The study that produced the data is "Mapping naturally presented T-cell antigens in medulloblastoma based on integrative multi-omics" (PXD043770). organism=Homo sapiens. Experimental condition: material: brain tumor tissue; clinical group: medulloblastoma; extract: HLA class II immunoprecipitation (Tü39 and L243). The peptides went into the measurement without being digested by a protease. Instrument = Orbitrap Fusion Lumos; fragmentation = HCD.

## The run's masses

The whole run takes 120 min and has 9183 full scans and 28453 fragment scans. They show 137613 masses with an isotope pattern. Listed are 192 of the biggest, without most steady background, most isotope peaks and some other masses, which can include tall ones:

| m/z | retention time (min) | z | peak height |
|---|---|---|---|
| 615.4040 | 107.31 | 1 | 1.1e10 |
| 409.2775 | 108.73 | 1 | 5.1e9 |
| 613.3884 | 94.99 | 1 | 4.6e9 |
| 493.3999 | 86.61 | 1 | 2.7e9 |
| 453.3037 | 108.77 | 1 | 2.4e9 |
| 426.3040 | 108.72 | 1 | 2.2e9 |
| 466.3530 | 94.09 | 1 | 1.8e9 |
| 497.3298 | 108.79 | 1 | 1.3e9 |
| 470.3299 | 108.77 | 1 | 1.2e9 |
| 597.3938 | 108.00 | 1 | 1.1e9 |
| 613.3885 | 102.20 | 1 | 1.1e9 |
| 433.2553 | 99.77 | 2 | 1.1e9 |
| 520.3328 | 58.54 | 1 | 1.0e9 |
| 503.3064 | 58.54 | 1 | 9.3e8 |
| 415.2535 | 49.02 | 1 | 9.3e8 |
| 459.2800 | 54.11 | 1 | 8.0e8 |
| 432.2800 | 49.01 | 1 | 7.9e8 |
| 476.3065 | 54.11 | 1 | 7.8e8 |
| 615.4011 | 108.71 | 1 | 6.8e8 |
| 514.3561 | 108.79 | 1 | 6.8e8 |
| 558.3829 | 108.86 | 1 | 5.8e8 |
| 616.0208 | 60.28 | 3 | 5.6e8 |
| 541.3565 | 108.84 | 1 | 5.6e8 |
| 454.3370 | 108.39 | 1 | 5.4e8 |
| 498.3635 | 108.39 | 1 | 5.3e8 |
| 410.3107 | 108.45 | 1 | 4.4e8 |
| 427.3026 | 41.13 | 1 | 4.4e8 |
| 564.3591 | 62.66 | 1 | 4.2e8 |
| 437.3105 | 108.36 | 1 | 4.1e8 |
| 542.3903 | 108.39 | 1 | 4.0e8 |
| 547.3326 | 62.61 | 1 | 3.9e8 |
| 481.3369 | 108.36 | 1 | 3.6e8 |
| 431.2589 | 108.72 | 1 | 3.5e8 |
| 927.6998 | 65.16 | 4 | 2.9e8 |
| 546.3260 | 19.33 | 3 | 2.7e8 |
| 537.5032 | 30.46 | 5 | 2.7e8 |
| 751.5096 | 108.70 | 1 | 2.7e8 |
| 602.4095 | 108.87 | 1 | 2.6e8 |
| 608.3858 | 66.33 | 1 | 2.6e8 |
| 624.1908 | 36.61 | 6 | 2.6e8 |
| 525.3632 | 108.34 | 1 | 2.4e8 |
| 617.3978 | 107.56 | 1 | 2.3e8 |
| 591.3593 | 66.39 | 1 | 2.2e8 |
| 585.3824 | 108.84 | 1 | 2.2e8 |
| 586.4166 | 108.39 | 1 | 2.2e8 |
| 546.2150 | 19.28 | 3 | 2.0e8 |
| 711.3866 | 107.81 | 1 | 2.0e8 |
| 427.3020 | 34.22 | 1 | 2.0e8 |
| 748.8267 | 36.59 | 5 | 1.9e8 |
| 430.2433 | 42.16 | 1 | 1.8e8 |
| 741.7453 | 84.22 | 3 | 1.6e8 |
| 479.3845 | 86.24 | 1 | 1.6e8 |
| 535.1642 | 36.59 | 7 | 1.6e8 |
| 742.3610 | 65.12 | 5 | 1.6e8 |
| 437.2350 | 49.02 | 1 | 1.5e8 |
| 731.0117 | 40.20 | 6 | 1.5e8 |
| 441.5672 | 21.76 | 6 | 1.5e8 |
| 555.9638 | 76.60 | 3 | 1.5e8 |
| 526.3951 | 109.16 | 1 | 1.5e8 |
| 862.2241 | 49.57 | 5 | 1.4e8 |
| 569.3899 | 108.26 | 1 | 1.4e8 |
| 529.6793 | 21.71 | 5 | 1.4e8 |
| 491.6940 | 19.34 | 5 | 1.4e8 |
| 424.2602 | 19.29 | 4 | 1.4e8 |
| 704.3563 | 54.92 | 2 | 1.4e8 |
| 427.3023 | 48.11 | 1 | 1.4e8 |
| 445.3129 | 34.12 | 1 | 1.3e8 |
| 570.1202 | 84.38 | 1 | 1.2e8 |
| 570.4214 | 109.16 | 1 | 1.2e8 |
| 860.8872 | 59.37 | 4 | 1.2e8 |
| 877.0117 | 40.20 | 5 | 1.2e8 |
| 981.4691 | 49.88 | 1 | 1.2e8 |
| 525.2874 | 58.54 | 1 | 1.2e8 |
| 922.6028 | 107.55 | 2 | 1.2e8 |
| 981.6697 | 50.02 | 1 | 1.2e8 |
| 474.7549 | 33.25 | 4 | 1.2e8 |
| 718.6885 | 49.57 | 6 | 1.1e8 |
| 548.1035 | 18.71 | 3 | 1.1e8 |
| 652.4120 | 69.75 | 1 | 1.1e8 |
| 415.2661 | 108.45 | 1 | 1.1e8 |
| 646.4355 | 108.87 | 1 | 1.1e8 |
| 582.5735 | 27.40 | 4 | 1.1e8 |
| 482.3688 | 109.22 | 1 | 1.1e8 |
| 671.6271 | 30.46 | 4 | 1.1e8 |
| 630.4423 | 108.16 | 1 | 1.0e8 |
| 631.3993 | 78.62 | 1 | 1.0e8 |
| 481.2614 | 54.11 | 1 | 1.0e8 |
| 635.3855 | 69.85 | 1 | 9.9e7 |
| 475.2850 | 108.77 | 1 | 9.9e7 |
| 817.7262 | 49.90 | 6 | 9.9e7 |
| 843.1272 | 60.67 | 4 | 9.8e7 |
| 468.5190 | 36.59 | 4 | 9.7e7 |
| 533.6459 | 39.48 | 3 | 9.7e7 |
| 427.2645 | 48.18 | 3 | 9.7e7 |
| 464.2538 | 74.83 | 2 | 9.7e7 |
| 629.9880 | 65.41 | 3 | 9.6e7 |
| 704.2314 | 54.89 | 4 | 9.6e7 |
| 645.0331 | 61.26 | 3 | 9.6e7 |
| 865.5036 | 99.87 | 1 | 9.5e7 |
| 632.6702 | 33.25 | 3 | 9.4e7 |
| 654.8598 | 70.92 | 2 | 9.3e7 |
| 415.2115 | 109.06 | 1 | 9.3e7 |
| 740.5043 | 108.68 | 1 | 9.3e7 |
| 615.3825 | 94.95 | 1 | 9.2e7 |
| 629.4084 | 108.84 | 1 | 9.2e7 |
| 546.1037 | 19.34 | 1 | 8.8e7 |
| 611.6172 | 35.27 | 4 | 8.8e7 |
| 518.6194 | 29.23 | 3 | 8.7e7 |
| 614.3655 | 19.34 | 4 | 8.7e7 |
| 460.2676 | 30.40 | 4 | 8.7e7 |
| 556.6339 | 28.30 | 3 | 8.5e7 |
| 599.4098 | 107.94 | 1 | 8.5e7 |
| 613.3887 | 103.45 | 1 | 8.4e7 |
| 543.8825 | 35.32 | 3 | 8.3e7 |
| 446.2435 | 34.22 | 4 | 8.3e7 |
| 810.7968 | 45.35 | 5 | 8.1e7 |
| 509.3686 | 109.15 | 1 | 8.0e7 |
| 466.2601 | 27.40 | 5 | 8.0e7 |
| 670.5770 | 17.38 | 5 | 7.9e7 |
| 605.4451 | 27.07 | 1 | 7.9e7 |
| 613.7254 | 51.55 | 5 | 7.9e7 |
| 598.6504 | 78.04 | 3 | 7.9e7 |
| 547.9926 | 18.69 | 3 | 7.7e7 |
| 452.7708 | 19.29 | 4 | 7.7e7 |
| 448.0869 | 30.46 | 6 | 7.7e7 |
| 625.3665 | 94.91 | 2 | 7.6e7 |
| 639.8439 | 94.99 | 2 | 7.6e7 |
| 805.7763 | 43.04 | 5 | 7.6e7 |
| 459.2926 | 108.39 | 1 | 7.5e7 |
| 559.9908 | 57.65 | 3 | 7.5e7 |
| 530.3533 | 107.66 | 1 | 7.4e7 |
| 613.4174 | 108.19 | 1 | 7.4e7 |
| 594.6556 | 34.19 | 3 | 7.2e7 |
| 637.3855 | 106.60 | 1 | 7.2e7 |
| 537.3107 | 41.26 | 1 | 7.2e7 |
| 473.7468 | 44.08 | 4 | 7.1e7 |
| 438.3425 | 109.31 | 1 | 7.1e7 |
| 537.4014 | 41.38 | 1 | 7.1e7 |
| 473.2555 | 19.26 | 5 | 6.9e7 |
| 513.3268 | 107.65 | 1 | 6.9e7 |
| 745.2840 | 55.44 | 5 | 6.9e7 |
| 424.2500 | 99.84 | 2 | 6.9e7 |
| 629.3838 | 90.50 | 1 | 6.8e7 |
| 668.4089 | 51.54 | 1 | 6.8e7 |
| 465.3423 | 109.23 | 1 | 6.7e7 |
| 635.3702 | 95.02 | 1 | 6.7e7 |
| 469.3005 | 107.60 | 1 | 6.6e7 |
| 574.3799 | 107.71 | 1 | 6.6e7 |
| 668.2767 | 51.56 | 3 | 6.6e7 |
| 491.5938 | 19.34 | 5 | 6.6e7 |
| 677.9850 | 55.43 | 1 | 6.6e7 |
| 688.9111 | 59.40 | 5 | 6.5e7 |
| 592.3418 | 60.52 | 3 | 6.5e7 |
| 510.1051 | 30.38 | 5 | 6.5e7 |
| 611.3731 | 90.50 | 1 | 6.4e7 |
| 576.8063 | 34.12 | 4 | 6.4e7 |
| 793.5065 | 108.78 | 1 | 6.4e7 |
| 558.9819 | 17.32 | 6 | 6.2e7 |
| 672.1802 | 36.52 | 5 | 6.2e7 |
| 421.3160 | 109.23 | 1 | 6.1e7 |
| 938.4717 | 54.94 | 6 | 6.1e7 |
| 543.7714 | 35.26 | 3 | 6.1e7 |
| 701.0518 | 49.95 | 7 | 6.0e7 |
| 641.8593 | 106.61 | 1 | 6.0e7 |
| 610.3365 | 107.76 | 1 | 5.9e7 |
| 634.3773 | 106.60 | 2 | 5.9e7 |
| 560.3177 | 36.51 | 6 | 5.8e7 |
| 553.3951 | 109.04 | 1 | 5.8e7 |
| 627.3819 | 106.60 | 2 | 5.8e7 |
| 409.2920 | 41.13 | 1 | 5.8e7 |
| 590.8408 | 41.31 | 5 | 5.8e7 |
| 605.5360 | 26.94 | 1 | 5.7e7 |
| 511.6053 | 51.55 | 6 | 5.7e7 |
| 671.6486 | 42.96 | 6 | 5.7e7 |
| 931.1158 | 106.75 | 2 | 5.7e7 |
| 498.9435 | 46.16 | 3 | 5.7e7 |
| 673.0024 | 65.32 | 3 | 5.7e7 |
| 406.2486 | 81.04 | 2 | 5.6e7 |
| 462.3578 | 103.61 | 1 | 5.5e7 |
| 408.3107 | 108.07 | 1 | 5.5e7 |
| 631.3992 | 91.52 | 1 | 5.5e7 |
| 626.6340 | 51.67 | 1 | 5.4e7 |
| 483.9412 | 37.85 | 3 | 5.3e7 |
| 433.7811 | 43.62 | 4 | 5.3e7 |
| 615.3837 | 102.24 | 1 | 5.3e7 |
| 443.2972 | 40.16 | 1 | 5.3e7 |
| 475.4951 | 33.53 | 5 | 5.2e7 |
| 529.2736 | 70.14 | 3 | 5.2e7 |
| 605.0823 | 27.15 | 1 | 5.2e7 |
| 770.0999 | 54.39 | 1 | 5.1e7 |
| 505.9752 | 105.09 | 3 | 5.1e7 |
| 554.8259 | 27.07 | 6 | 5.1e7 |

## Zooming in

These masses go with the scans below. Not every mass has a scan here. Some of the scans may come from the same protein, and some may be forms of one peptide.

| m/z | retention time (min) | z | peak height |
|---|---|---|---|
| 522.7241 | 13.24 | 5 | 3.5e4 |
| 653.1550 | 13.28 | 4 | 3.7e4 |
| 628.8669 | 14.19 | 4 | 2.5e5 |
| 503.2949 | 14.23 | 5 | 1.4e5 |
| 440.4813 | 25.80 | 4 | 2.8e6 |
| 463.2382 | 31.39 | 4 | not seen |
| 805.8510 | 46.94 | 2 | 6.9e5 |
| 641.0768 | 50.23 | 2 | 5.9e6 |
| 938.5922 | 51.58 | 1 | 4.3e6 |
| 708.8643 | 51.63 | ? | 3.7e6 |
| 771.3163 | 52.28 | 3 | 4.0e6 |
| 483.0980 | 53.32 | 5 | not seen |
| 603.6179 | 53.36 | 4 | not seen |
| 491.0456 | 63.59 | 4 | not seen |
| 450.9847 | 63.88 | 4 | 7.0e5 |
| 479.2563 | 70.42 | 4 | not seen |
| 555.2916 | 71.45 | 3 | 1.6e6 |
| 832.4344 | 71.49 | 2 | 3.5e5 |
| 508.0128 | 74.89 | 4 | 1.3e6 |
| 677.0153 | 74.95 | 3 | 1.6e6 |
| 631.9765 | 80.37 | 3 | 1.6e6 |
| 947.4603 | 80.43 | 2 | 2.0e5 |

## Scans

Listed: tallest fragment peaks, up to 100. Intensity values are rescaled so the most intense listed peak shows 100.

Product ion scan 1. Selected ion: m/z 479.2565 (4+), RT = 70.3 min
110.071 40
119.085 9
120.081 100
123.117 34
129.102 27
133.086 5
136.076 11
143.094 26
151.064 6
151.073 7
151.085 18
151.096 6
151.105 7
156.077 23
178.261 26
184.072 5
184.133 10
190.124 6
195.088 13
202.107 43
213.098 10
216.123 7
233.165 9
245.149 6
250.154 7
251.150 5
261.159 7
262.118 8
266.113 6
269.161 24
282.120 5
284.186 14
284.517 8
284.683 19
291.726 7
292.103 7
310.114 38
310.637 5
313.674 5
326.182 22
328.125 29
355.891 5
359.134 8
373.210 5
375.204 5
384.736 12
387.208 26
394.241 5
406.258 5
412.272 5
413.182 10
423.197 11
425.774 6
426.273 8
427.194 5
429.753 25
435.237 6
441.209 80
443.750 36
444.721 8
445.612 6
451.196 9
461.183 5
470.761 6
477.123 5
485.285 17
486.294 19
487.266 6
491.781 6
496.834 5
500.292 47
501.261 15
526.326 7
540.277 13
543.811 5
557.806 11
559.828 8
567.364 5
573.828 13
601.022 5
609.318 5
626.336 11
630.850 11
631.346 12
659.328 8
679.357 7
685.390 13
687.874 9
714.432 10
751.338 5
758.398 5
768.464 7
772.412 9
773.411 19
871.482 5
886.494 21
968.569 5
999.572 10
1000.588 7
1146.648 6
Candidate: KVNFHFILFNNVDGHL (confidence 99%)
Protein: Ubiquitin carboxyl-terminal hydrolase isozyme L1 (UCHL1, P09936)
Marked peaks:
m/z 110.071: imm H
m/z 120.081: imm F
m/z 195.088: internal GH
m/z 233.165: internal FI-CO
m/z 251.150: y2-H2O
m/z 261.159: internal FI
m/z 262.118: internal NF
m/z 269.161: y2
m/z 310.114: internal DGH
m/z 313.674: b5^2
m/z 326.182: y3
m/z 375.204: internal LFN
m/z 387.208: b6^2
m/z 423.197: y4-H2O
m/z 435.237: b7-NH3^2
m/z 441.209: y4
m/z 443.750: b7^2
m/z 491.781: b8-NH3^2
m/z 500.292: b8^2
m/z 540.277: y5
m/z 573.828: b9^2
m/z 609.318: b5-NH3
m/z 626.336: b5
m/z 630.850: b10^2
m/z 631.346: b10^2 iso1
m/z 679.357: b11-NH3^2
m/z 687.874: b11^2
m/z 751.338: y7-NH3
m/z 773.411: b6
m/z 886.494: b7
m/z 999.572: b8
m/z 1146.648: b9

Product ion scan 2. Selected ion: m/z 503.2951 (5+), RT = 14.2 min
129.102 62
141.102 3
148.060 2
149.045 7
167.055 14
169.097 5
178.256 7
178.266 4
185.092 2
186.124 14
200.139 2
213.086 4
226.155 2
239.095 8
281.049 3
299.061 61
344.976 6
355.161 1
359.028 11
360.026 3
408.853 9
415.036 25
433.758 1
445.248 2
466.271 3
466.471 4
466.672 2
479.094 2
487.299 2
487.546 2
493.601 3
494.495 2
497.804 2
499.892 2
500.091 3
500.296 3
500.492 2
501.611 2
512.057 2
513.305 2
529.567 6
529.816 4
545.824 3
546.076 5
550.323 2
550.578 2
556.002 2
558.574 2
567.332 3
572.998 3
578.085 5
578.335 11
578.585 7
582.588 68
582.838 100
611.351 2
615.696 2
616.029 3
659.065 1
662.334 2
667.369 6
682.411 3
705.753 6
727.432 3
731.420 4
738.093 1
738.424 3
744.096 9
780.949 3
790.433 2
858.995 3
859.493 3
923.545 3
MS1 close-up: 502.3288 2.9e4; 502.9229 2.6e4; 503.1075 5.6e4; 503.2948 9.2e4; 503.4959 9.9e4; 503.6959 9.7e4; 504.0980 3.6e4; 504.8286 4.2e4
Candidate: GKPDAAKKGVVKAEKSKKKKEEE (confidence 90%)
Protein: High mobility group protein B1 (HMGB1, P09429)
Marked peaks:
m/z 148.060: y1
m/z 169.097: b2-NH3
m/z 186.124: b2
m/z 445.248: y11^3
m/z 466.271: y21^5
m/z 466.471: y21^5 iso1
m/z 466.672: y21^5 iso2
m/z 499.892: precursor-NH3^5
m/z 500.091: precursor-NH3^5 iso1
m/z 500.296: precursor-NH3^5 iso2
m/z 500.492: precursor-NH3^5 iso3
m/z 567.332: y9^2
m/z 572.998: y15^3
m/z 615.696: y16^3
m/z 616.029: y16^3 iso1
m/z 662.334: y5
m/z 667.369: y11^2
m/z 705.753: y19^3
m/z 731.420: y12^2
m/z 744.096: y20^3
m/z 780.949: y13^2
m/z 790.433: y6
m/z 858.995: y15^2
m/z 859.493: y15^2 iso1

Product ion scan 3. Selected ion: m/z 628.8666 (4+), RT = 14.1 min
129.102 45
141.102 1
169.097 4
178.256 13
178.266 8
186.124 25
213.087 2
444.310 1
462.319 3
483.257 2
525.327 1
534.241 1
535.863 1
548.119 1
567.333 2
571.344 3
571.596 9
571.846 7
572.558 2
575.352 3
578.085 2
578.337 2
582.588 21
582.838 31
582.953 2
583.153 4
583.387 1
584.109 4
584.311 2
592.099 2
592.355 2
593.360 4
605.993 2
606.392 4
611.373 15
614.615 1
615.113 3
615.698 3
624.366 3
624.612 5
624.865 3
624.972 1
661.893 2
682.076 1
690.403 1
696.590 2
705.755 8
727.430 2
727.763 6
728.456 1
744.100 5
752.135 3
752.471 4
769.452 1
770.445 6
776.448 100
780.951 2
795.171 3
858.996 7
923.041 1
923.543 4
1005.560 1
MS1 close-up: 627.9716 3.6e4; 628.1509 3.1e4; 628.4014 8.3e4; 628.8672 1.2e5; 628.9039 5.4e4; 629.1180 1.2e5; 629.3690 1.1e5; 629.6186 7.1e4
The same neutral mass as scan 2, in a different charge state and at about the same time. The peaks in common include scan 2's b2, y9^2, y13^2, y15^2, y16^3, y19^3 and y20^3.
Candidate: GKPDAAKKGVVKAEKSKKKKEEE (confidence 90%)
Protein: High mobility group protein B1 (HMGB1, P09429)
Marked peaks:
m/z 169.097: b2-NH3
m/z 186.124: b2
m/z 213.087: internal PD
m/z 483.257: internal PDAAK
m/z 534.241: y4
m/z 567.333: y9^2
m/z 582.588: y21^4
m/z 582.838: y21^4 iso1
m/z 614.615: y22^4
m/z 615.698: y16^3
m/z 624.366: precursor-H2O^4
m/z 624.612: precursor-NH3^4
m/z 624.865: precursor-NH3^4 iso1
m/z 682.076: y18^3
m/z 690.403: b14^2
m/z 705.755: y19^3
m/z 744.100: y20^3
m/z 776.448: y21^3
m/z 780.951: y13^2
m/z 858.996: y15^2
m/z 923.041: y16^2
m/z 1005.560: y8

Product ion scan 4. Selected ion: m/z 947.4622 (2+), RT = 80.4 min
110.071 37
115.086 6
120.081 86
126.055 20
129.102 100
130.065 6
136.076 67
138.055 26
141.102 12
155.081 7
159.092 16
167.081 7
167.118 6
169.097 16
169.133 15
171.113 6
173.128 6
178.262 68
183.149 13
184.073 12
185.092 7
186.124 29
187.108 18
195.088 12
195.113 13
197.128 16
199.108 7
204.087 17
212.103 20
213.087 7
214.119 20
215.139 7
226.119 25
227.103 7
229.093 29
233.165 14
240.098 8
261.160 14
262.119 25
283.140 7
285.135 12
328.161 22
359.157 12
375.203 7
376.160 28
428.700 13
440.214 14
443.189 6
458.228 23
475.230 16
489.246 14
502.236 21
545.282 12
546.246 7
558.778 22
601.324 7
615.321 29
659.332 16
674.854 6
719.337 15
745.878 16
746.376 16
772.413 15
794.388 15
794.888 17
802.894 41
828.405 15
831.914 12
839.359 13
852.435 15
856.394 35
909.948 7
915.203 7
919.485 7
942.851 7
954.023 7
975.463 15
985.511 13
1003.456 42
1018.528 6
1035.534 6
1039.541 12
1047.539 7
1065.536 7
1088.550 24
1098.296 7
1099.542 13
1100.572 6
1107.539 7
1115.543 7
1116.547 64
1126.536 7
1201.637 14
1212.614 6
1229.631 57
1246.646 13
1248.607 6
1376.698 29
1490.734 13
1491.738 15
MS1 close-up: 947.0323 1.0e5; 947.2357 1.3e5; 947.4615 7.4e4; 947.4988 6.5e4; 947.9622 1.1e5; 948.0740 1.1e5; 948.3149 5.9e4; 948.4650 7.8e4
Candidate: DDKVNFHFILFNNVDG (confidence 99%)
Protein: Ubiquitin carboxyl-terminal hydrolase isozyme L1 (UCHL1, P09936)
Marked peaks:
m/z 110.071: imm H
m/z 120.081: imm F
m/z 328.161: internal NNV
m/z 359.157: b3
m/z 375.203: internal LFN
m/z 376.160: internal FNN
m/z 440.214: b4-H2O
m/z 443.189: internal NNVD
m/z 458.228: b4
m/z 475.230: internal FNNV
m/z 489.246: internal LFNN
m/z 502.236: b8^2
m/z 546.246: internal NFHF
m/z 558.778: b9^2
m/z 615.321: b10^2
m/z 719.337: b6
m/z 745.878: b12^2
m/z 746.376: b12^2 iso1
m/z 794.388: b13-NH3^2
m/z 794.888: b13-NH3^2 iso1
m/z 802.894: b13^2
m/z 828.405: a7
m/z 839.359: b7-NH3
m/z 852.435: b14^2
m/z 856.394: b7
m/z 909.948: b15^2
m/z 975.463: a8
m/z 1003.456: b8
m/z 1088.550: a9
m/z 1116.547: b9
m/z 1201.637: a10
m/z 1212.614: b10-NH3
m/z 1229.631: b10
m/z 1376.698: b11
m/z 1490.734: b12
m/z 1491.738: b12 iso1

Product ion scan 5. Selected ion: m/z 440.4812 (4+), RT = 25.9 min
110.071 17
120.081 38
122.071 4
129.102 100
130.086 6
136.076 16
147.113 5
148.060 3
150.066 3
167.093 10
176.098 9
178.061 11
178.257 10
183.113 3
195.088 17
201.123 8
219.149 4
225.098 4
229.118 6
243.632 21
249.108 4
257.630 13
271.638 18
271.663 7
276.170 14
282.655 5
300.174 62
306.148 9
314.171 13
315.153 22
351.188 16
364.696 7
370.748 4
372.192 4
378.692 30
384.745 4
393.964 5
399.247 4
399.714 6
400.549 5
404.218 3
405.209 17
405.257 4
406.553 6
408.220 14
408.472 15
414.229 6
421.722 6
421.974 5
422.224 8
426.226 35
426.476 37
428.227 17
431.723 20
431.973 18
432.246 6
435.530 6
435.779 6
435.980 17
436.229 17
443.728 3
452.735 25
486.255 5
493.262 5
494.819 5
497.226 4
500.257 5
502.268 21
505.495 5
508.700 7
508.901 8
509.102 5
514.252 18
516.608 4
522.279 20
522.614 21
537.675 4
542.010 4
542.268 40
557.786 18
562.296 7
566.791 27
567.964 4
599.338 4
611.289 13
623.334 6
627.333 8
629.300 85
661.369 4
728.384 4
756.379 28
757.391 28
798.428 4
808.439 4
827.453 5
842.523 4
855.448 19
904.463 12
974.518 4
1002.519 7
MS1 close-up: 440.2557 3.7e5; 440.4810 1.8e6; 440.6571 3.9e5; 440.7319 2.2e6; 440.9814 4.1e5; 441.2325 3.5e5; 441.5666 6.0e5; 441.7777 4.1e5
Candidate: GHRYIEVFKSHRTE (confidence 99%)
Protein: Heterogeneous nuclear ribonucleoprotein F (HNRNPF, P52597)
Marked peaks:
m/z 110.071: imm H
m/z 120.081: imm F
m/z 136.076: imm Y
m/z 148.060: y1
m/z 167.093: a2
m/z 176.098: b3^2
m/z 195.088: b2
m/z 201.123: internal EV-CO
m/z 225.098: internal SH
m/z 229.118: internal EV
m/z 249.108: y2
m/z 257.630: b4^2
m/z 271.638: y4^2
m/z 276.170: internal FK
m/z 306.148: y5-H2O^2
m/z 314.171: b5^2
m/z 315.153: y5^2
m/z 351.188: b3
m/z 378.692: b6^2
m/z 405.209: y3
m/z 406.553: b10^3
m/z 426.226: y13^4
m/z 426.476: y13^4 iso1
m/z 428.227: b7^2
m/z 435.980: precursor-H2O^4
m/z 436.229: precursor-NH3^4
m/z 443.728: y7-H2O^2
m/z 452.735: y7^2
m/z 486.255: a4
m/z 493.262: y8-H2O^2
m/z 497.226: b4-NH3
m/z 502.268: y8^2
m/z 514.252: b4
m/z 522.279: y12^3
m/z 522.614: y12^3 iso1
m/z 542.268: y4
m/z 557.786: y9-H2O^2
m/z 562.296: internal RYIE
m/z 566.791: y9^2
m/z 567.964: y13^3
m/z 599.338: a5
m/z 611.289: y5-H2O
m/z 623.334: y10^2
m/z 627.333: b5
m/z 629.300: y5
m/z 728.384: a6
m/z 756.379: b6
m/z 757.391: y6
m/z 827.453: a7
m/z 855.448: b7
m/z 904.463: y7
m/z 974.518: a8
m/z 1002.519: b8

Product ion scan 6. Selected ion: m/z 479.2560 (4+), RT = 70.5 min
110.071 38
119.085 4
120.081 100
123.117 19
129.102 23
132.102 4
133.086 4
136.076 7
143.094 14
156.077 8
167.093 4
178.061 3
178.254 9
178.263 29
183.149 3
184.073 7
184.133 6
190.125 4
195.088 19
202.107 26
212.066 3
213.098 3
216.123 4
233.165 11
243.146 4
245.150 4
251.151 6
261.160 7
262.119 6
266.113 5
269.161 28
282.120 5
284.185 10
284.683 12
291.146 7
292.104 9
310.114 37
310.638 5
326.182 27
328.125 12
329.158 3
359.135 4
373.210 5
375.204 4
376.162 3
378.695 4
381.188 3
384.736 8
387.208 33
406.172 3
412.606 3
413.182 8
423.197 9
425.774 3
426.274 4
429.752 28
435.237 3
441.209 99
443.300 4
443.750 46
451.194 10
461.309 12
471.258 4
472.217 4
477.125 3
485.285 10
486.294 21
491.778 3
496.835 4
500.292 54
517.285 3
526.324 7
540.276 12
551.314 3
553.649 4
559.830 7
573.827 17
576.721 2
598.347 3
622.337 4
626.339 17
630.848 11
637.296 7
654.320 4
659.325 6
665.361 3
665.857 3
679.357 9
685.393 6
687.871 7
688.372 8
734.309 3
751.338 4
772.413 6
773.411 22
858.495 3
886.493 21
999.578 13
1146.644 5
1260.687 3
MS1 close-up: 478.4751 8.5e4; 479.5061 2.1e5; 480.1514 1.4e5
Same precursor as scan 1 and at about the same time. Recurring here: scan 1's b9, b9^2, b10^2, b11^2, y2, y3, y4 and y5.
Candidate: KVNFHFILFNNVDGHL (confidence 99%)
Protein: Ubiquitin carboxyl-terminal hydrolase isozyme L1 (UCHL1, P09936)
Marked peaks:
m/z 110.071: imm H
m/z 120.081: imm F
m/z 132.102: y1
m/z 167.093: internal GH-CO
m/z 195.088: internal GH
m/z 233.165: internal FI-CO
m/z 251.151: y2-H2O
m/z 261.160: internal FI
m/z 262.119: internal NF
m/z 269.161: y2
m/z 310.114: internal DGH
m/z 326.182: y3
m/z 375.204: internal LFN
m/z 376.162: internal FNN
m/z 378.695: b6-NH3^2
m/z 387.208: b6^2
m/z 423.197: y4-H2O
m/z 435.237: b7-NH3^2
m/z 441.209: y4
m/z 443.750: b7^2
m/z 491.778: b8-NH3^2
m/z 500.292: b8^2
m/z 540.276: y5
m/z 573.827: b9^2
m/z 598.347: a5
m/z 622.337: b10-NH3^2
m/z 626.339: b5
m/z 630.848: b10^2
m/z 637.296: y6-NH3
m/z 654.320: y6
m/z 679.357: b11-NH3^2
m/z 687.871: b11^2
m/z 688.372: b11^2 iso1
m/z 751.338: y7-NH3
m/z 773.411: b6
m/z 858.495: a7
m/z 886.493: b7
m/z 999.578: b8
m/z 1146.644: b9
m/z 1260.687: b10

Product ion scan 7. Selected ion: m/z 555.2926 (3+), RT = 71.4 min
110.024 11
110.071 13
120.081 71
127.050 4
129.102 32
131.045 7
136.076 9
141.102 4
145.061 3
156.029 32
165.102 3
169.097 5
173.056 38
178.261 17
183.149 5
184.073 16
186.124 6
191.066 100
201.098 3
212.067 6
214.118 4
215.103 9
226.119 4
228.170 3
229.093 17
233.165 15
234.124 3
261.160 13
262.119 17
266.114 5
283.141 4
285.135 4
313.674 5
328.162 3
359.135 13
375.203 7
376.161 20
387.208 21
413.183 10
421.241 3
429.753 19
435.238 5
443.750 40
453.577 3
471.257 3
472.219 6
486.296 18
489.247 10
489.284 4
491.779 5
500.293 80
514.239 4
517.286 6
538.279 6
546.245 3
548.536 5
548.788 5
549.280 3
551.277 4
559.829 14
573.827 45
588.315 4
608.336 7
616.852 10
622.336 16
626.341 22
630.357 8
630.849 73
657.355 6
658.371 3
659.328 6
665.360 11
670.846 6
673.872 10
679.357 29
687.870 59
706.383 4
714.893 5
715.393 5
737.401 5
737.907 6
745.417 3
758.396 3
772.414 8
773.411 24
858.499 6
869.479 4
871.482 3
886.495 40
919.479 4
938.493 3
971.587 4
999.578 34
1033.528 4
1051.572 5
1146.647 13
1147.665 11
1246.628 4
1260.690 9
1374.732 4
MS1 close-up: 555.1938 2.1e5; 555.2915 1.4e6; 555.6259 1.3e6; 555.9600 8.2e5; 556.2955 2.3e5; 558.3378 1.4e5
Against scan 4, this peptide measures about 230.05 Da lighter. Moved by the same mass, divided by the ion's charge: scan 4's b4 to 228.170 (b2 here), b6 to 489.284 (b4 here), b7 to 626.341 (b5 here), b8 to 773.411 (b6 here), b8^2 to 387.208 (b6^2 here).
Candidate: KVNFHFILFNNVDG (confidence 99%)
Protein: Ubiquitin carboxyl-terminal hydrolase isozyme L1 (UCHL1, P09936)
Marked peaks:
m/z 110.071: imm H
m/z 120.081: imm F
m/z 173.056: y2-H2O
m/z 186.124: internal VN-CO
m/z 191.066: y2
m/z 201.098: internal NN-CO
m/z 214.118: internal VN
m/z 215.103: internal VD
m/z 228.170: b2
m/z 229.093: internal NN
m/z 233.165: internal FI-CO
m/z 234.124: internal NF-CO
m/z 261.160: internal FI
m/z 262.119: internal NF
m/z 285.135: internal FH
m/z 313.674: b5^2
m/z 328.162: internal NNV
m/z 375.203: internal LFN
m/z 376.161: internal FNN
m/z 387.208: b6^2
m/z 435.238: b7-NH3^2
m/z 443.750: b7^2
m/z 489.247: internal LFNN
m/z 489.284: b4
m/z 491.779: b8-NH3^2
m/z 500.293: b8^2
m/z 546.245: internal NFHF
m/z 573.827: b9^2
m/z 608.336: b5-H2O
m/z 622.336: b10-NH3^2
m/z 626.341: b5
m/z 630.849: b10^2
m/z 679.357: b11-NH3^2
m/z 687.870: b11^2
m/z 737.401: b12^2
m/z 737.907: b12^2 iso1
m/z 745.417: a6
m/z 773.411: b6
m/z 858.499: a7
m/z 886.495: b7
m/z 971.587: a8
m/z 999.578: b8
m/z 1146.647: b9
m/z 1260.690: b10
m/z 1374.732: b11

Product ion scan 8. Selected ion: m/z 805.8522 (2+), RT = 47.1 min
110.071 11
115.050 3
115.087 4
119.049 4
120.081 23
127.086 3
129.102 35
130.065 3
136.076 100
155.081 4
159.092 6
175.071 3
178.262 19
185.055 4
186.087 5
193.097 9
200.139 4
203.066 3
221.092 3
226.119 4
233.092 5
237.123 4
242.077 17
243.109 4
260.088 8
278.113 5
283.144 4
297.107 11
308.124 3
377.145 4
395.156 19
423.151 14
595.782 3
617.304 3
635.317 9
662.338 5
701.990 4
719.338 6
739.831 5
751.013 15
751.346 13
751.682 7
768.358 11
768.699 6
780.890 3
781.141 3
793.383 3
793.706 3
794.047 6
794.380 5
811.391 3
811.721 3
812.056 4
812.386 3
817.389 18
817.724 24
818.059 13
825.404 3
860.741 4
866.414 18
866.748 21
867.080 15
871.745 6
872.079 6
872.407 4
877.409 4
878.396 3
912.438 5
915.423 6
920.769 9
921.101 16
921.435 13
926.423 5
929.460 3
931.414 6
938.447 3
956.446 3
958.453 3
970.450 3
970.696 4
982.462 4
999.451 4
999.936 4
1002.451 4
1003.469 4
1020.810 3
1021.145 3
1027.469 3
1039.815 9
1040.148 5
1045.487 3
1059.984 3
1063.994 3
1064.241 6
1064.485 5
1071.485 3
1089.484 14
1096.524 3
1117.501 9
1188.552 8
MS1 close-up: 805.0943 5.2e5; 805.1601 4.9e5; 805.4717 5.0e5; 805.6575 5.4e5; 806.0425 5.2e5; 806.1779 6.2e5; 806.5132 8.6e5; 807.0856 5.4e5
Candidate: DSGYVSAYKNAGTYD (confidence 99%)
Protein: Tubulin polymerization-promoting protein family member 3 (TPPP3, Q9BW30)
Marked peaks:
m/z 136.076: imm Y
m/z 175.071: a2
m/z 185.055: b2-H2O
m/z 203.066: b2
m/z 242.077: b3-H2O
m/z 243.109: internal NAG
m/z 260.088: b3
m/z 297.107: y2
m/z 308.124: internal SGY
m/z 395.156: a4
m/z 423.151: b4
m/z 739.831: y14-NH3^2
m/z 768.358: y7
m/z 931.414: y8
m/z 1002.451: y9
m/z 1089.484: y10
m/z 1188.552: y11

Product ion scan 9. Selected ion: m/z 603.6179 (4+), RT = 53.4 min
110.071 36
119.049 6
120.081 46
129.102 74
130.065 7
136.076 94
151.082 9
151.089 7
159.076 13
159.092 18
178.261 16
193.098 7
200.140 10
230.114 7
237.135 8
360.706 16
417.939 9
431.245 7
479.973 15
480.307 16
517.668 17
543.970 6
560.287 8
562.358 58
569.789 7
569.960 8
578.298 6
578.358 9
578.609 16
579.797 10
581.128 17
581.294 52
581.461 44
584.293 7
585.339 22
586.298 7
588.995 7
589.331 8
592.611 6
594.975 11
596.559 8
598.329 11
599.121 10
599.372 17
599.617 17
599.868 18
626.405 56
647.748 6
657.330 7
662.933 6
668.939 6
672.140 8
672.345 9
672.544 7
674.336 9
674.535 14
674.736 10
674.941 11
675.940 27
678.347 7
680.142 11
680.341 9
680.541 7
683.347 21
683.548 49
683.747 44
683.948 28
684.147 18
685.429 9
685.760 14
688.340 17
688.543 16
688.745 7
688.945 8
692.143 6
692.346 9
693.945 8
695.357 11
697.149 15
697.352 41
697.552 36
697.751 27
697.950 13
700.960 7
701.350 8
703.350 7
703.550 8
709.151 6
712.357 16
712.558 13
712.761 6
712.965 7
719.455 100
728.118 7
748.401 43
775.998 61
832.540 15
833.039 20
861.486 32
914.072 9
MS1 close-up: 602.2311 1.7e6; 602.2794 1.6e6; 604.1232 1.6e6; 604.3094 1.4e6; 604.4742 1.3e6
Candidate: TGAKNLYIISVKGIKGRLNRLP (confidence 90%)
Protein: Large ribosomal subunit protein uL14 (RPL23, P62829)
Marked peaks:
m/z 136.076: imm Y
m/z 159.076: b2
m/z 230.114: b3
m/z 417.939: y11^3
m/z 431.245: b8^2
m/z 479.973: y13^3
m/z 480.307: y13^3 iso1
m/z 517.668: y14^3
m/z 562.358: y10^2
m/z 578.358: y21^4
m/z 578.609: y21^4 iso1
m/z 585.339: b6
m/z 599.121: precursor-H2O^4
m/z 599.372: precursor-H2O^4 iso1
m/z 626.405: y11^2
m/z 675.940: y12^2
m/z 685.429: y18^3
m/z 685.760: y18^3 iso1
m/z 719.455: y13^2
m/z 728.118: y19^3
m/z 748.401: b7
m/z 775.998: y14^2
m/z 832.540: y15^2
m/z 833.039: y15^2 iso1
m/z 861.486: b8
m/z 914.072: y16^2

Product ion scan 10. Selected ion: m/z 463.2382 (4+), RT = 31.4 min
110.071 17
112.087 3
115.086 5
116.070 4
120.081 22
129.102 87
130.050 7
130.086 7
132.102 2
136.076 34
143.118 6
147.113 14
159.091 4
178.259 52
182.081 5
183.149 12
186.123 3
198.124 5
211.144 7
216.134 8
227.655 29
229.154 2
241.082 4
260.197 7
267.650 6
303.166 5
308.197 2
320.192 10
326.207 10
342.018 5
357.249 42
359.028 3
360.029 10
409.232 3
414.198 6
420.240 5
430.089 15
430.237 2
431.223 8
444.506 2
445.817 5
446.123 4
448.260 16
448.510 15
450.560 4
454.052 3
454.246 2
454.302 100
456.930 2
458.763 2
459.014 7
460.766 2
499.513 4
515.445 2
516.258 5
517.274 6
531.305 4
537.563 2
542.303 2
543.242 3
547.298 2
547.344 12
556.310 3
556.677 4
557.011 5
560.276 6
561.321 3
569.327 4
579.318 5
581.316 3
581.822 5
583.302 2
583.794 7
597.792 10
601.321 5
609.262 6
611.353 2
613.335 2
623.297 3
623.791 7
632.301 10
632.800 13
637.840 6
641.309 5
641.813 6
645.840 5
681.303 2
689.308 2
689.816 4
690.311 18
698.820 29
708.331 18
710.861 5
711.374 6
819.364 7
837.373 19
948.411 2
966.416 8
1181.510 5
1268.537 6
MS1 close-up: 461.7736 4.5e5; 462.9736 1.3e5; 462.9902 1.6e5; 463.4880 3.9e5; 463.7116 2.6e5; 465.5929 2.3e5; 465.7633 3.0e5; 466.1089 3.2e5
Candidate: KSSQEEVRSYSDPPLK (confidence 99%)
Protein: Heterogeneous nuclear ribonucleoprotein F (HNRNPF, P52597)
Marked peaks:
m/z 112.087: imm R-NH3
m/z 129.102: y1-H2O
m/z 130.086: y1-NH3
m/z 136.076: imm Y
m/z 147.113: y1
m/z 183.149: internal PL-CO
m/z 198.124: b2-H2O
m/z 211.144: internal PL
m/z 216.134: b2
m/z 227.655: y4^2
m/z 260.197: y2
m/z 303.166: b3
m/z 308.197: internal PPL
m/z 357.249: y3
m/z 414.198: b4-NH3
m/z 431.223: b4
m/z 454.302: y4
m/z 516.258: b9^2
m/z 543.242: b5-NH3
m/z 569.327: y5
m/z 581.316: y10^2
m/z 597.792: b10^2
m/z 632.301: b11-H2O^2
m/z 632.800: b11-H2O^2 iso1
m/z 641.309: b11^2
m/z 641.813: b11^2 iso1
m/z 645.840: y11^2
m/z 689.308: b6
m/z 689.816: b12-H2O^2
m/z 690.311: b12-NH3^2
m/z 698.820: b12^2

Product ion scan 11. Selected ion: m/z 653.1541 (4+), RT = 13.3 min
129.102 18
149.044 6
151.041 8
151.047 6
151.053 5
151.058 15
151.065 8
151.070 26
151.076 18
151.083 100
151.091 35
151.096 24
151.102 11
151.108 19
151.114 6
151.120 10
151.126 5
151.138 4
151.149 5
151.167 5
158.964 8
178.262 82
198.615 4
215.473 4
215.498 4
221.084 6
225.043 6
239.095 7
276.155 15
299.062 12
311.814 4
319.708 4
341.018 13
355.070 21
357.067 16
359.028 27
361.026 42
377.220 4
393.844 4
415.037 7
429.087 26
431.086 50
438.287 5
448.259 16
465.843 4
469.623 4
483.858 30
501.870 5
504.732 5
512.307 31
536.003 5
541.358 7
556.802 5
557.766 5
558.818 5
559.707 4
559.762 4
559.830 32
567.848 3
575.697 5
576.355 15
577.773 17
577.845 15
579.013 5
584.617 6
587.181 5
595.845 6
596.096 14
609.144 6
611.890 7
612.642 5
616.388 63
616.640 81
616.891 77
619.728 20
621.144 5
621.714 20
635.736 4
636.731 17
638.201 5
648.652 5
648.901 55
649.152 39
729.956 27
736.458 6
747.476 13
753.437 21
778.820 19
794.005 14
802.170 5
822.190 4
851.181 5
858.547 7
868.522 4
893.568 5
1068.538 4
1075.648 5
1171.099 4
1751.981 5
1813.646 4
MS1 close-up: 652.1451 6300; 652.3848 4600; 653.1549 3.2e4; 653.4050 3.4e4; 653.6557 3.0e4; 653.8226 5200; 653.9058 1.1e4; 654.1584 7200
Candidate: RAKGKPDAAKKGVVKAEKSKKKKE (confidence 99%)
Protein: High mobility group protein B1 (HMGB1, P09429)
Marked peaks:
m/z 276.155: y2
m/z 319.708: b6^2
m/z 377.220: b7^2
m/z 438.287: y7^2
m/z 448.259: b9^2
m/z 469.623: b14^3
m/z 512.307: b10^2
m/z 536.003: b16^3
m/z 541.358: b5
m/z 576.355: b11^2
m/z 579.013: b17^3
m/z 619.728: y17^3
m/z 621.714: b18^3
m/z 648.652: precursor-H2O^4
m/z 648.901: precursor-NH3^4
m/z 649.152: precursor-NH3^4 iso1
m/z 729.956: y13^2
m/z 747.476: y6
m/z 753.437: b7
m/z 778.820: b22^3
m/z 794.005: y14^2
m/z 858.547: y7-NH3
m/z 893.568: y16^2
m/z 1075.648: y9

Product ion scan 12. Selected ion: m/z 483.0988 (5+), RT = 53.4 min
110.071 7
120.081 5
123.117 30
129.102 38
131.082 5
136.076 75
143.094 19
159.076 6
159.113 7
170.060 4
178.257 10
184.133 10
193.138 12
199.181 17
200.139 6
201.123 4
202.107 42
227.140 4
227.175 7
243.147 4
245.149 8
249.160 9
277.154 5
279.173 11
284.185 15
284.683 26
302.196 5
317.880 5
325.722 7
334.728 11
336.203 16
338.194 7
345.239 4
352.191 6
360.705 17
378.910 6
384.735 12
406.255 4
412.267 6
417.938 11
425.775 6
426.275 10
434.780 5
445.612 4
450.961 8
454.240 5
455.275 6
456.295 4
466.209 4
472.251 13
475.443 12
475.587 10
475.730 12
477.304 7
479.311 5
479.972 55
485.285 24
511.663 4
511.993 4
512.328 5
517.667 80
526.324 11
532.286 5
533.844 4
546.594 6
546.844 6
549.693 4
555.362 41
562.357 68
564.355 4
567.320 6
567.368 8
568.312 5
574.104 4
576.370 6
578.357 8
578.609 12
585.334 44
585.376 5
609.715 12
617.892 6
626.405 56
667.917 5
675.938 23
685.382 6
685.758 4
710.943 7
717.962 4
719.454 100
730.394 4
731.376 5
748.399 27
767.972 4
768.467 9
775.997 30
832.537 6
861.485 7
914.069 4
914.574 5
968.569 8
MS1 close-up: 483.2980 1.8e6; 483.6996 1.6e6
Same neutral mass as scan 9, in a different charge state and at about the same time. Shared peaks include that scan's y11^3, y12^2, y13^2, y13^3, y14^2, y14^3, y15^2 and y16^2.
Candidate: TGAKNLYIISVKGIKGRLNRLP (confidence 99%)
Protein: Large ribosomal subunit protein uL14 (RPL23, P62829)
Marked peaks:
m/z 131.082: a2
m/z 136.076: imm Y
m/z 159.076: b2
m/z 199.181: internal II-CO
m/z 200.139: internal AK
m/z 201.123: internal IS
m/z 227.175: internal II
m/z 243.147: internal KN
m/z 249.160: internal LY-CO
m/z 277.154: internal LY
m/z 417.938: y11^3
m/z 450.961: y12^3
m/z 454.240: b5-H2O
m/z 472.251: b5
m/z 477.304: y8^2
m/z 479.972: y13^3
m/z 517.667: y14^3
m/z 533.844: y9^2
m/z 555.362: y15^3
m/z 562.357: y10^2
m/z 567.320: b6-H2O
m/z 568.312: b6-NH3
m/z 585.334: b6
m/z 609.715: y16^3
m/z 617.892: y11-NH3^2
m/z 626.405: y11^2
m/z 675.938: y12^2
m/z 710.943: y13-NH3^2
m/z 719.454: y13^2
m/z 730.394: b7-H2O
m/z 731.376: b7-NH3
m/z 748.399: b7
m/z 775.997: y14^2
m/z 832.537: y15^2
m/z 861.485: b8
m/z 914.069: y16^2
m/z 914.574: y16^2 iso1

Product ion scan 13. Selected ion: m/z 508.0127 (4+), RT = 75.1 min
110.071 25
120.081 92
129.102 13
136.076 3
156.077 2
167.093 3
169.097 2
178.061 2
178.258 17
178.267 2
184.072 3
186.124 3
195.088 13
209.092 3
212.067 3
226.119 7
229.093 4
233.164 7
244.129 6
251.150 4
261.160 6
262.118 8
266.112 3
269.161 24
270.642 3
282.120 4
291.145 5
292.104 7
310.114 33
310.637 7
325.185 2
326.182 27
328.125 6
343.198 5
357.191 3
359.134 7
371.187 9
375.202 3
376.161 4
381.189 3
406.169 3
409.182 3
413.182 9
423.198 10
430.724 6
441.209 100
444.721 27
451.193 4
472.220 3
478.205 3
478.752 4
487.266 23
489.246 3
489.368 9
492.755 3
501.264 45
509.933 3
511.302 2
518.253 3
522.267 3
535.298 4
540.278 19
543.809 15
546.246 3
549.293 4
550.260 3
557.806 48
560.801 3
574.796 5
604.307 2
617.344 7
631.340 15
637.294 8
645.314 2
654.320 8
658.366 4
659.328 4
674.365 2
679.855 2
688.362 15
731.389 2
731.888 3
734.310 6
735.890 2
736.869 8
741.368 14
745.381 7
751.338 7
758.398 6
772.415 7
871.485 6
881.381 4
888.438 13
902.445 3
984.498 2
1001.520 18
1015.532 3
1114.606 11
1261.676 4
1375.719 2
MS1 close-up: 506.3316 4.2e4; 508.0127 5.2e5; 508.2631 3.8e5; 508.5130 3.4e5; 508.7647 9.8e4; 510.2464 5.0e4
Relative to scan 1, the neutral mass is about 115.02 Da heavier. Recurring here: scan 1's y2, y3, y4 and y5. Shifted by that mass, divided by the ion's charge: that scan's b5 to 741.368 (b6 here), b5^2 to 371.187 (b6^2 here), b6 to 888.438 (b7 here), b6^2 to 444.721 (b7^2 here), b7 to 1001.520 (b8 here).
Candidate: DKVNFHFILFNNVDGHL (confidence 95%)
Protein: Ubiquitin carboxyl-terminal hydrolase isozyme L1 (UCHL1, P09936)
Marked peaks:
m/z 110.071: imm H
m/z 120.081: imm F
m/z 167.093: internal GH-CO
m/z 195.088: internal GH
m/z 226.119: b2-H2O
m/z 229.093: internal NN
m/z 233.164: internal FI-CO
m/z 244.129: b2
m/z 251.150: y2-H2O
m/z 261.160: internal FI
m/z 262.118: internal NF
m/z 269.161: y2
m/z 270.642: y5^2
m/z 310.114: internal DGH
m/z 325.185: b3-H2O
m/z 326.182: y3
m/z 343.198: b3
m/z 371.187: b6^2
m/z 375.202: internal LFN
m/z 376.161: internal FNN
m/z 409.182: internal VDGH
m/z 423.198: y4-H2O
m/z 441.209: y4
m/z 444.721: b7^2
m/z 489.246: internal LFNN
m/z 492.755: b8-NH3^2
m/z 501.264: b8^2
m/z 511.302: internal HFIL
m/z 522.267: y5-H2O
m/z 540.278: y5
m/z 546.246: internal NFHF
m/z 549.293: b9-NH3^2
m/z 557.806: b9^2
m/z 604.307: b5
m/z 631.340: b10^2
m/z 637.294: y6-NH3
m/z 654.320: y6
m/z 679.855: b11-NH3^2
m/z 688.362: b11^2
m/z 736.869: b12-NH3^2
m/z 741.368: b6
m/z 745.381: b12^2
m/z 751.338: y7-NH3
m/z 888.438: b7
m/z 984.498: b8-NH3
m/z 1001.520: b8
m/z 1114.606: b9
m/z 1261.676: b10
m/z 1375.719: b11

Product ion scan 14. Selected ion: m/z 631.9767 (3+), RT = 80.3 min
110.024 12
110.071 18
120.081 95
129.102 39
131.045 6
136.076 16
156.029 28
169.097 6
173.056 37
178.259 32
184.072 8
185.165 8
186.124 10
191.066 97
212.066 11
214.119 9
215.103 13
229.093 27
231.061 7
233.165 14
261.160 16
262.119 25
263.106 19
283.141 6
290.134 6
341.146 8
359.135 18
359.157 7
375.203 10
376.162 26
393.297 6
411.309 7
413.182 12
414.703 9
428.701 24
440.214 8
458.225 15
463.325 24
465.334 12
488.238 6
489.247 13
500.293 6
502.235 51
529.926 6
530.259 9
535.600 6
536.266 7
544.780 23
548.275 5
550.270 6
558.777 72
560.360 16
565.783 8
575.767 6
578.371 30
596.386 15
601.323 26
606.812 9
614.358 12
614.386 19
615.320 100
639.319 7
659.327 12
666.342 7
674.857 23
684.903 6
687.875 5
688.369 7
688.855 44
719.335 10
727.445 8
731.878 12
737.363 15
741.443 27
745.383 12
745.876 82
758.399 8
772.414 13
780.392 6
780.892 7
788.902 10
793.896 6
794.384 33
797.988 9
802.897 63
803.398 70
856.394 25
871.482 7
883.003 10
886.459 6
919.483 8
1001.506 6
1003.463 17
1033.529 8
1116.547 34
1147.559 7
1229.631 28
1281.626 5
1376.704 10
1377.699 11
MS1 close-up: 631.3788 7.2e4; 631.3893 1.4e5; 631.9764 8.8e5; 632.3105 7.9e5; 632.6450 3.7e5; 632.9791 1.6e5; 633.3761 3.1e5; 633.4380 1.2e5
The same neutral mass as scan 4, at another charge and at about the same time. Shared peaks include scan 4's b8^2, b9, b9^2, b10, b10^2, b11, b12^2 and b13^2.
Candidate: DDKVNFHFILFNNVDG (confidence 99%)
Protein: Ubiquitin carboxyl-terminal hydrolase isozyme L1 (UCHL1, P09936)
Marked peaks:
m/z 110.071: imm H
m/z 120.081: imm F
m/z 173.056: y2-H2O
m/z 186.124: internal VN-CO
m/z 191.066: y2
m/z 214.119: internal VN
m/z 215.103: internal VD
m/z 229.093: internal NN
m/z 231.061: b2
m/z 233.165: internal FI-CO
m/z 261.160: internal FI
m/z 262.119: internal NF
m/z 290.134: y3
m/z 341.146: b3-H2O
m/z 359.157: b3
m/z 375.203: internal LFN
m/z 376.162: internal FNN
m/z 428.701: b7^2
m/z 440.214: b4-H2O
m/z 458.225: b4
m/z 489.247: internal LFNN
m/z 502.235: b8^2
m/z 550.270: b9-NH3^2
m/z 558.777: b9^2
m/z 606.812: b10-NH3^2
m/z 615.320: b10^2
m/z 688.855: b11^2
m/z 719.335: b6
m/z 737.363: b12-NH3^2
m/z 745.876: b12^2
m/z 793.896: b13-H2O^2
m/z 794.384: b13-NH3^2
m/z 802.897: b13^2
m/z 803.398: b13^2 iso1
m/z 856.394: b7
m/z 1003.463: b8
m/z 1116.547: b9
m/z 1229.631: b10
m/z 1376.704: b11
m/z 1377.699: b11 iso1

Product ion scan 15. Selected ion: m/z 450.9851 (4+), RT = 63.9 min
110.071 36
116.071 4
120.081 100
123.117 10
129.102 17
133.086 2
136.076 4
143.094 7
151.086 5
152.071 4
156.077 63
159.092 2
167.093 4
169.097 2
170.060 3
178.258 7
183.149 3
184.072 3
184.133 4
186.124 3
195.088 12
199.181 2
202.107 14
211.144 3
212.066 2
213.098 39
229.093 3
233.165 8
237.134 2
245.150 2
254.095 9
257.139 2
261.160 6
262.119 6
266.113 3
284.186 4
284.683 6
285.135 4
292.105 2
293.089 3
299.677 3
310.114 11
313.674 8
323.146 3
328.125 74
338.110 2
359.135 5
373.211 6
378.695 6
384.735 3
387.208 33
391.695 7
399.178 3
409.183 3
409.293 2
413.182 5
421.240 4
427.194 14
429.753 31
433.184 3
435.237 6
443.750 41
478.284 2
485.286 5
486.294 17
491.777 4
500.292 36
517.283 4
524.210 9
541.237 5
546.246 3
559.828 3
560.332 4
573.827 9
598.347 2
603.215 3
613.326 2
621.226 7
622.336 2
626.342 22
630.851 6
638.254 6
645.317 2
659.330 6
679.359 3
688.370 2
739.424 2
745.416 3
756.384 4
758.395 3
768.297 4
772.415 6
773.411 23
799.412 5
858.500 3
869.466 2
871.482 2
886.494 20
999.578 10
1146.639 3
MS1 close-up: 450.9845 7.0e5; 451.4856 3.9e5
Relative to scan 6, this peptide measures about 113.08 Da lighter. Shared peaks include scan 6's b6^2, b7, b7^2, b8, b8^2, b9, b9^2 and b10^2. Moved by the same mass: that scan's y2 to 156.077 (y1 here), y3 to 213.098 (y2 here), y4 to 328.125 (y3 here), y5 to 427.194 (y4 here), y6 to 541.237 (y5 here).
Candidate: KVNFHFILFNNVDGH (confidence 99%)
Protein: Ubiquitin carboxyl-terminal hydrolase isozyme L1 (UCHL1, P09936)
Marked peaks:
m/z 110.071: imm H
m/z 120.081: imm F
m/z 156.077: y1
m/z 195.088: y2-H2O
m/z 211.144: b2-NH3
m/z 213.098: y2
m/z 229.093: internal NN
m/z 233.165: internal FI-CO
m/z 257.139: internal FH-CO
m/z 261.160: internal FI
m/z 262.119: y5-H2O^2
m/z 285.135: internal FH
m/z 310.114: y3-H2O
m/z 313.674: b5^2
m/z 328.125: y3
m/z 378.695: b6-NH3^2
m/z 387.208: b6^2
m/z 399.178: internal NFH
m/z 409.183: y4-H2O
m/z 427.194: y4
m/z 435.237: b7-NH3^2
m/z 443.750: b7^2
m/z 491.777: b8-NH3^2
m/z 500.292: b8^2
m/z 524.210: y5-NH3
m/z 541.237: y5
m/z 546.246: internal NFHF
m/z 573.827: b9^2
m/z 598.347: a5
m/z 622.336: b10-NH3^2
m/z 626.342: b5
m/z 630.851: b10^2
m/z 638.254: y6-NH3
m/z 679.359: b11-NH3^2
m/z 745.416: a6
m/z 756.384: b6-NH3
m/z 773.411: b6
m/z 858.500: a7
m/z 869.466: b7-NH3
m/z 886.494: b7
m/z 999.578: b8
m/z 1146.639: b9

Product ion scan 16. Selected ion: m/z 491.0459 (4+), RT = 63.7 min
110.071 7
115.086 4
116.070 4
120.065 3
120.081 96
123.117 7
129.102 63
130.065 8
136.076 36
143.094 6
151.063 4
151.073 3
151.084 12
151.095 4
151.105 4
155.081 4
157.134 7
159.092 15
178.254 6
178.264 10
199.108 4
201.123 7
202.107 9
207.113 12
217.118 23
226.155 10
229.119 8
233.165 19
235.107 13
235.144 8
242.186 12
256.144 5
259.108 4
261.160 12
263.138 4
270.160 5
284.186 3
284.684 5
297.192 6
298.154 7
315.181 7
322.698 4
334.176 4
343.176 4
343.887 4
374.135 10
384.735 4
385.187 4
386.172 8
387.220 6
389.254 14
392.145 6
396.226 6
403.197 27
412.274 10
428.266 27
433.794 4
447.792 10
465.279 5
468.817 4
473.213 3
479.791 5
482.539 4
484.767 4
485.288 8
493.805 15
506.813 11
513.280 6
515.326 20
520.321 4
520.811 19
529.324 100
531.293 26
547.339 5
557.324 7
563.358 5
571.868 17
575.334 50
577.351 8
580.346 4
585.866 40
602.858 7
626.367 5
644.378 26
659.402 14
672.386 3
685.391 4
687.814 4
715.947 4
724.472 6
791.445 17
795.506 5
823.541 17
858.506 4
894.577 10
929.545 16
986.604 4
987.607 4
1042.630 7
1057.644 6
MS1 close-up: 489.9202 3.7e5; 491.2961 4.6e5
Candidate: KPKEKLVYAIFLKWPT (confidence 99%)
Protein: Plasma alpha-L-fucosidase (FUCA2, Q9BTY2)
Marked peaks:
m/z 120.065: y1
m/z 120.081: imm F
m/z 136.076: imm Y
m/z 159.092: imm W
m/z 199.108: y2-H2O
m/z 207.113: internal YA-CO
m/z 217.118: y2
m/z 226.155: b2
m/z 233.165: internal IF-CO
m/z 235.107: internal YA
m/z 235.144: internal VY-CO
m/z 242.186: internal KL
m/z 261.160: internal IF
m/z 263.138: internal VY
m/z 297.192: b5-H2O^2
m/z 315.181: internal KW
m/z 334.176: internal VYA
m/z 385.187: y3-H2O
m/z 387.220: y6-H2O^2
m/z 389.254: internal FLK
m/z 396.226: y6^2
m/z 403.197: y3
m/z 412.274: b7^2
m/z 428.266: internal LKW
m/z 465.279: b4-H2O
m/z 485.288: b8-NH3^2
m/z 493.805: b8^2
m/z 513.280: y4-H2O
m/z 520.811: b9-NH3^2
m/z 529.324: b9^2
m/z 531.293: y4
m/z 575.334: internal FLKW
m/z 577.351: b10-NH3^2
m/z 585.866: b10^2
m/z 626.367: y5-H2O
m/z 644.378: y5
m/z 659.402: b11^2
m/z 715.947: b12^2
m/z 724.472: b6
m/z 791.445: y6
m/z 823.541: b7
m/z 986.604: b8
m/z 987.607: b8 iso1
m/z 1057.644: b9

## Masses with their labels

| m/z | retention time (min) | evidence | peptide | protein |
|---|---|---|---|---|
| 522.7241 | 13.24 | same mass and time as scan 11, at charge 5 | RAKGKPDAAKKGVVKAEKSKKKKE | HMGB1 |
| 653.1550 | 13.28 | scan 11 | RAKGKPDAAKKGVVKAEKSKKKKE | HMGB1 |
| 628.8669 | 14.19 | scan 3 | GKPDAAKKGVVKAEKSKKKKEEE | HMGB1 |
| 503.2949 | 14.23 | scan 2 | GKPDAAKKGVVKAEKSKKKKEEE | HMGB1 |
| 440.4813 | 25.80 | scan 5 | GHRYIEVFKSHRTE | HNRNPF |
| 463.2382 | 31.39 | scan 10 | KSSQEEVRSYSDPPLK | HNRNPF |
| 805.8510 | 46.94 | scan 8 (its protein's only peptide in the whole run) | DSGYVSAYKNAGTYD | TPPP3 (rests on one peptide) |
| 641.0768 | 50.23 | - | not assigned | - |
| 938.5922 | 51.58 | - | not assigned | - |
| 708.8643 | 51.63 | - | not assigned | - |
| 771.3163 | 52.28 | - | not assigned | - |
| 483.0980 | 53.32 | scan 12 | TGAKNLYIISVKGIKGRLNRLP | RPL23 |
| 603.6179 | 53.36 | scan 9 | TGAKNLYIISVKGIKGRLNRLP | RPL23 |
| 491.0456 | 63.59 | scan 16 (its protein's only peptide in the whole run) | KPKEKLVYAIFLKWPT | FUCA2 (rests on one peptide) |
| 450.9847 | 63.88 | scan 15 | KVNFHFILFNNVDGH | UCHL1 |
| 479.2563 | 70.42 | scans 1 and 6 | KVNFHFILFNNVDGHL | UCHL1 |
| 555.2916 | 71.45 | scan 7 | KVNFHFILFNNVDG | UCHL1 |
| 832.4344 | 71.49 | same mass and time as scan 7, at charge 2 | KVNFHFILFNNVDG | UCHL1 |
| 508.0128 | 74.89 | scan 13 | DKVNFHFILFNNVDGHL | UCHL1 |
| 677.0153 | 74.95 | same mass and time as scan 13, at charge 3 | DKVNFHFILFNNVDGHL | UCHL1 |
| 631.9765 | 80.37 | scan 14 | DDKVNFHFILFNNVDG | UCHL1 |
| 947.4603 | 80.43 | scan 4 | DDKVNFHFILFNNVDG | UCHL1 |

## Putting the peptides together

- Scans 1, 4, 6, 7, 13, 14 and 15: 5 peptides of Ubiquitin carboxyl-terminal hydrolase isozyme L1 (UCHL1, P09936). These scans cover residues 155-172 of its 223 residues.
- Scans 2, 3 and 11: 2 peptides of High mobility group protein B1 (HMGB1, P09429). These scans cover residues 163-188 of its 215 residues.
- Scans 5 and 10: 2 peptides of Heterogeneous nuclear ribonucleoprotein F (HNRNPF, P52597). These scans cover residues 79-92 and 185-200 of its 415 residues.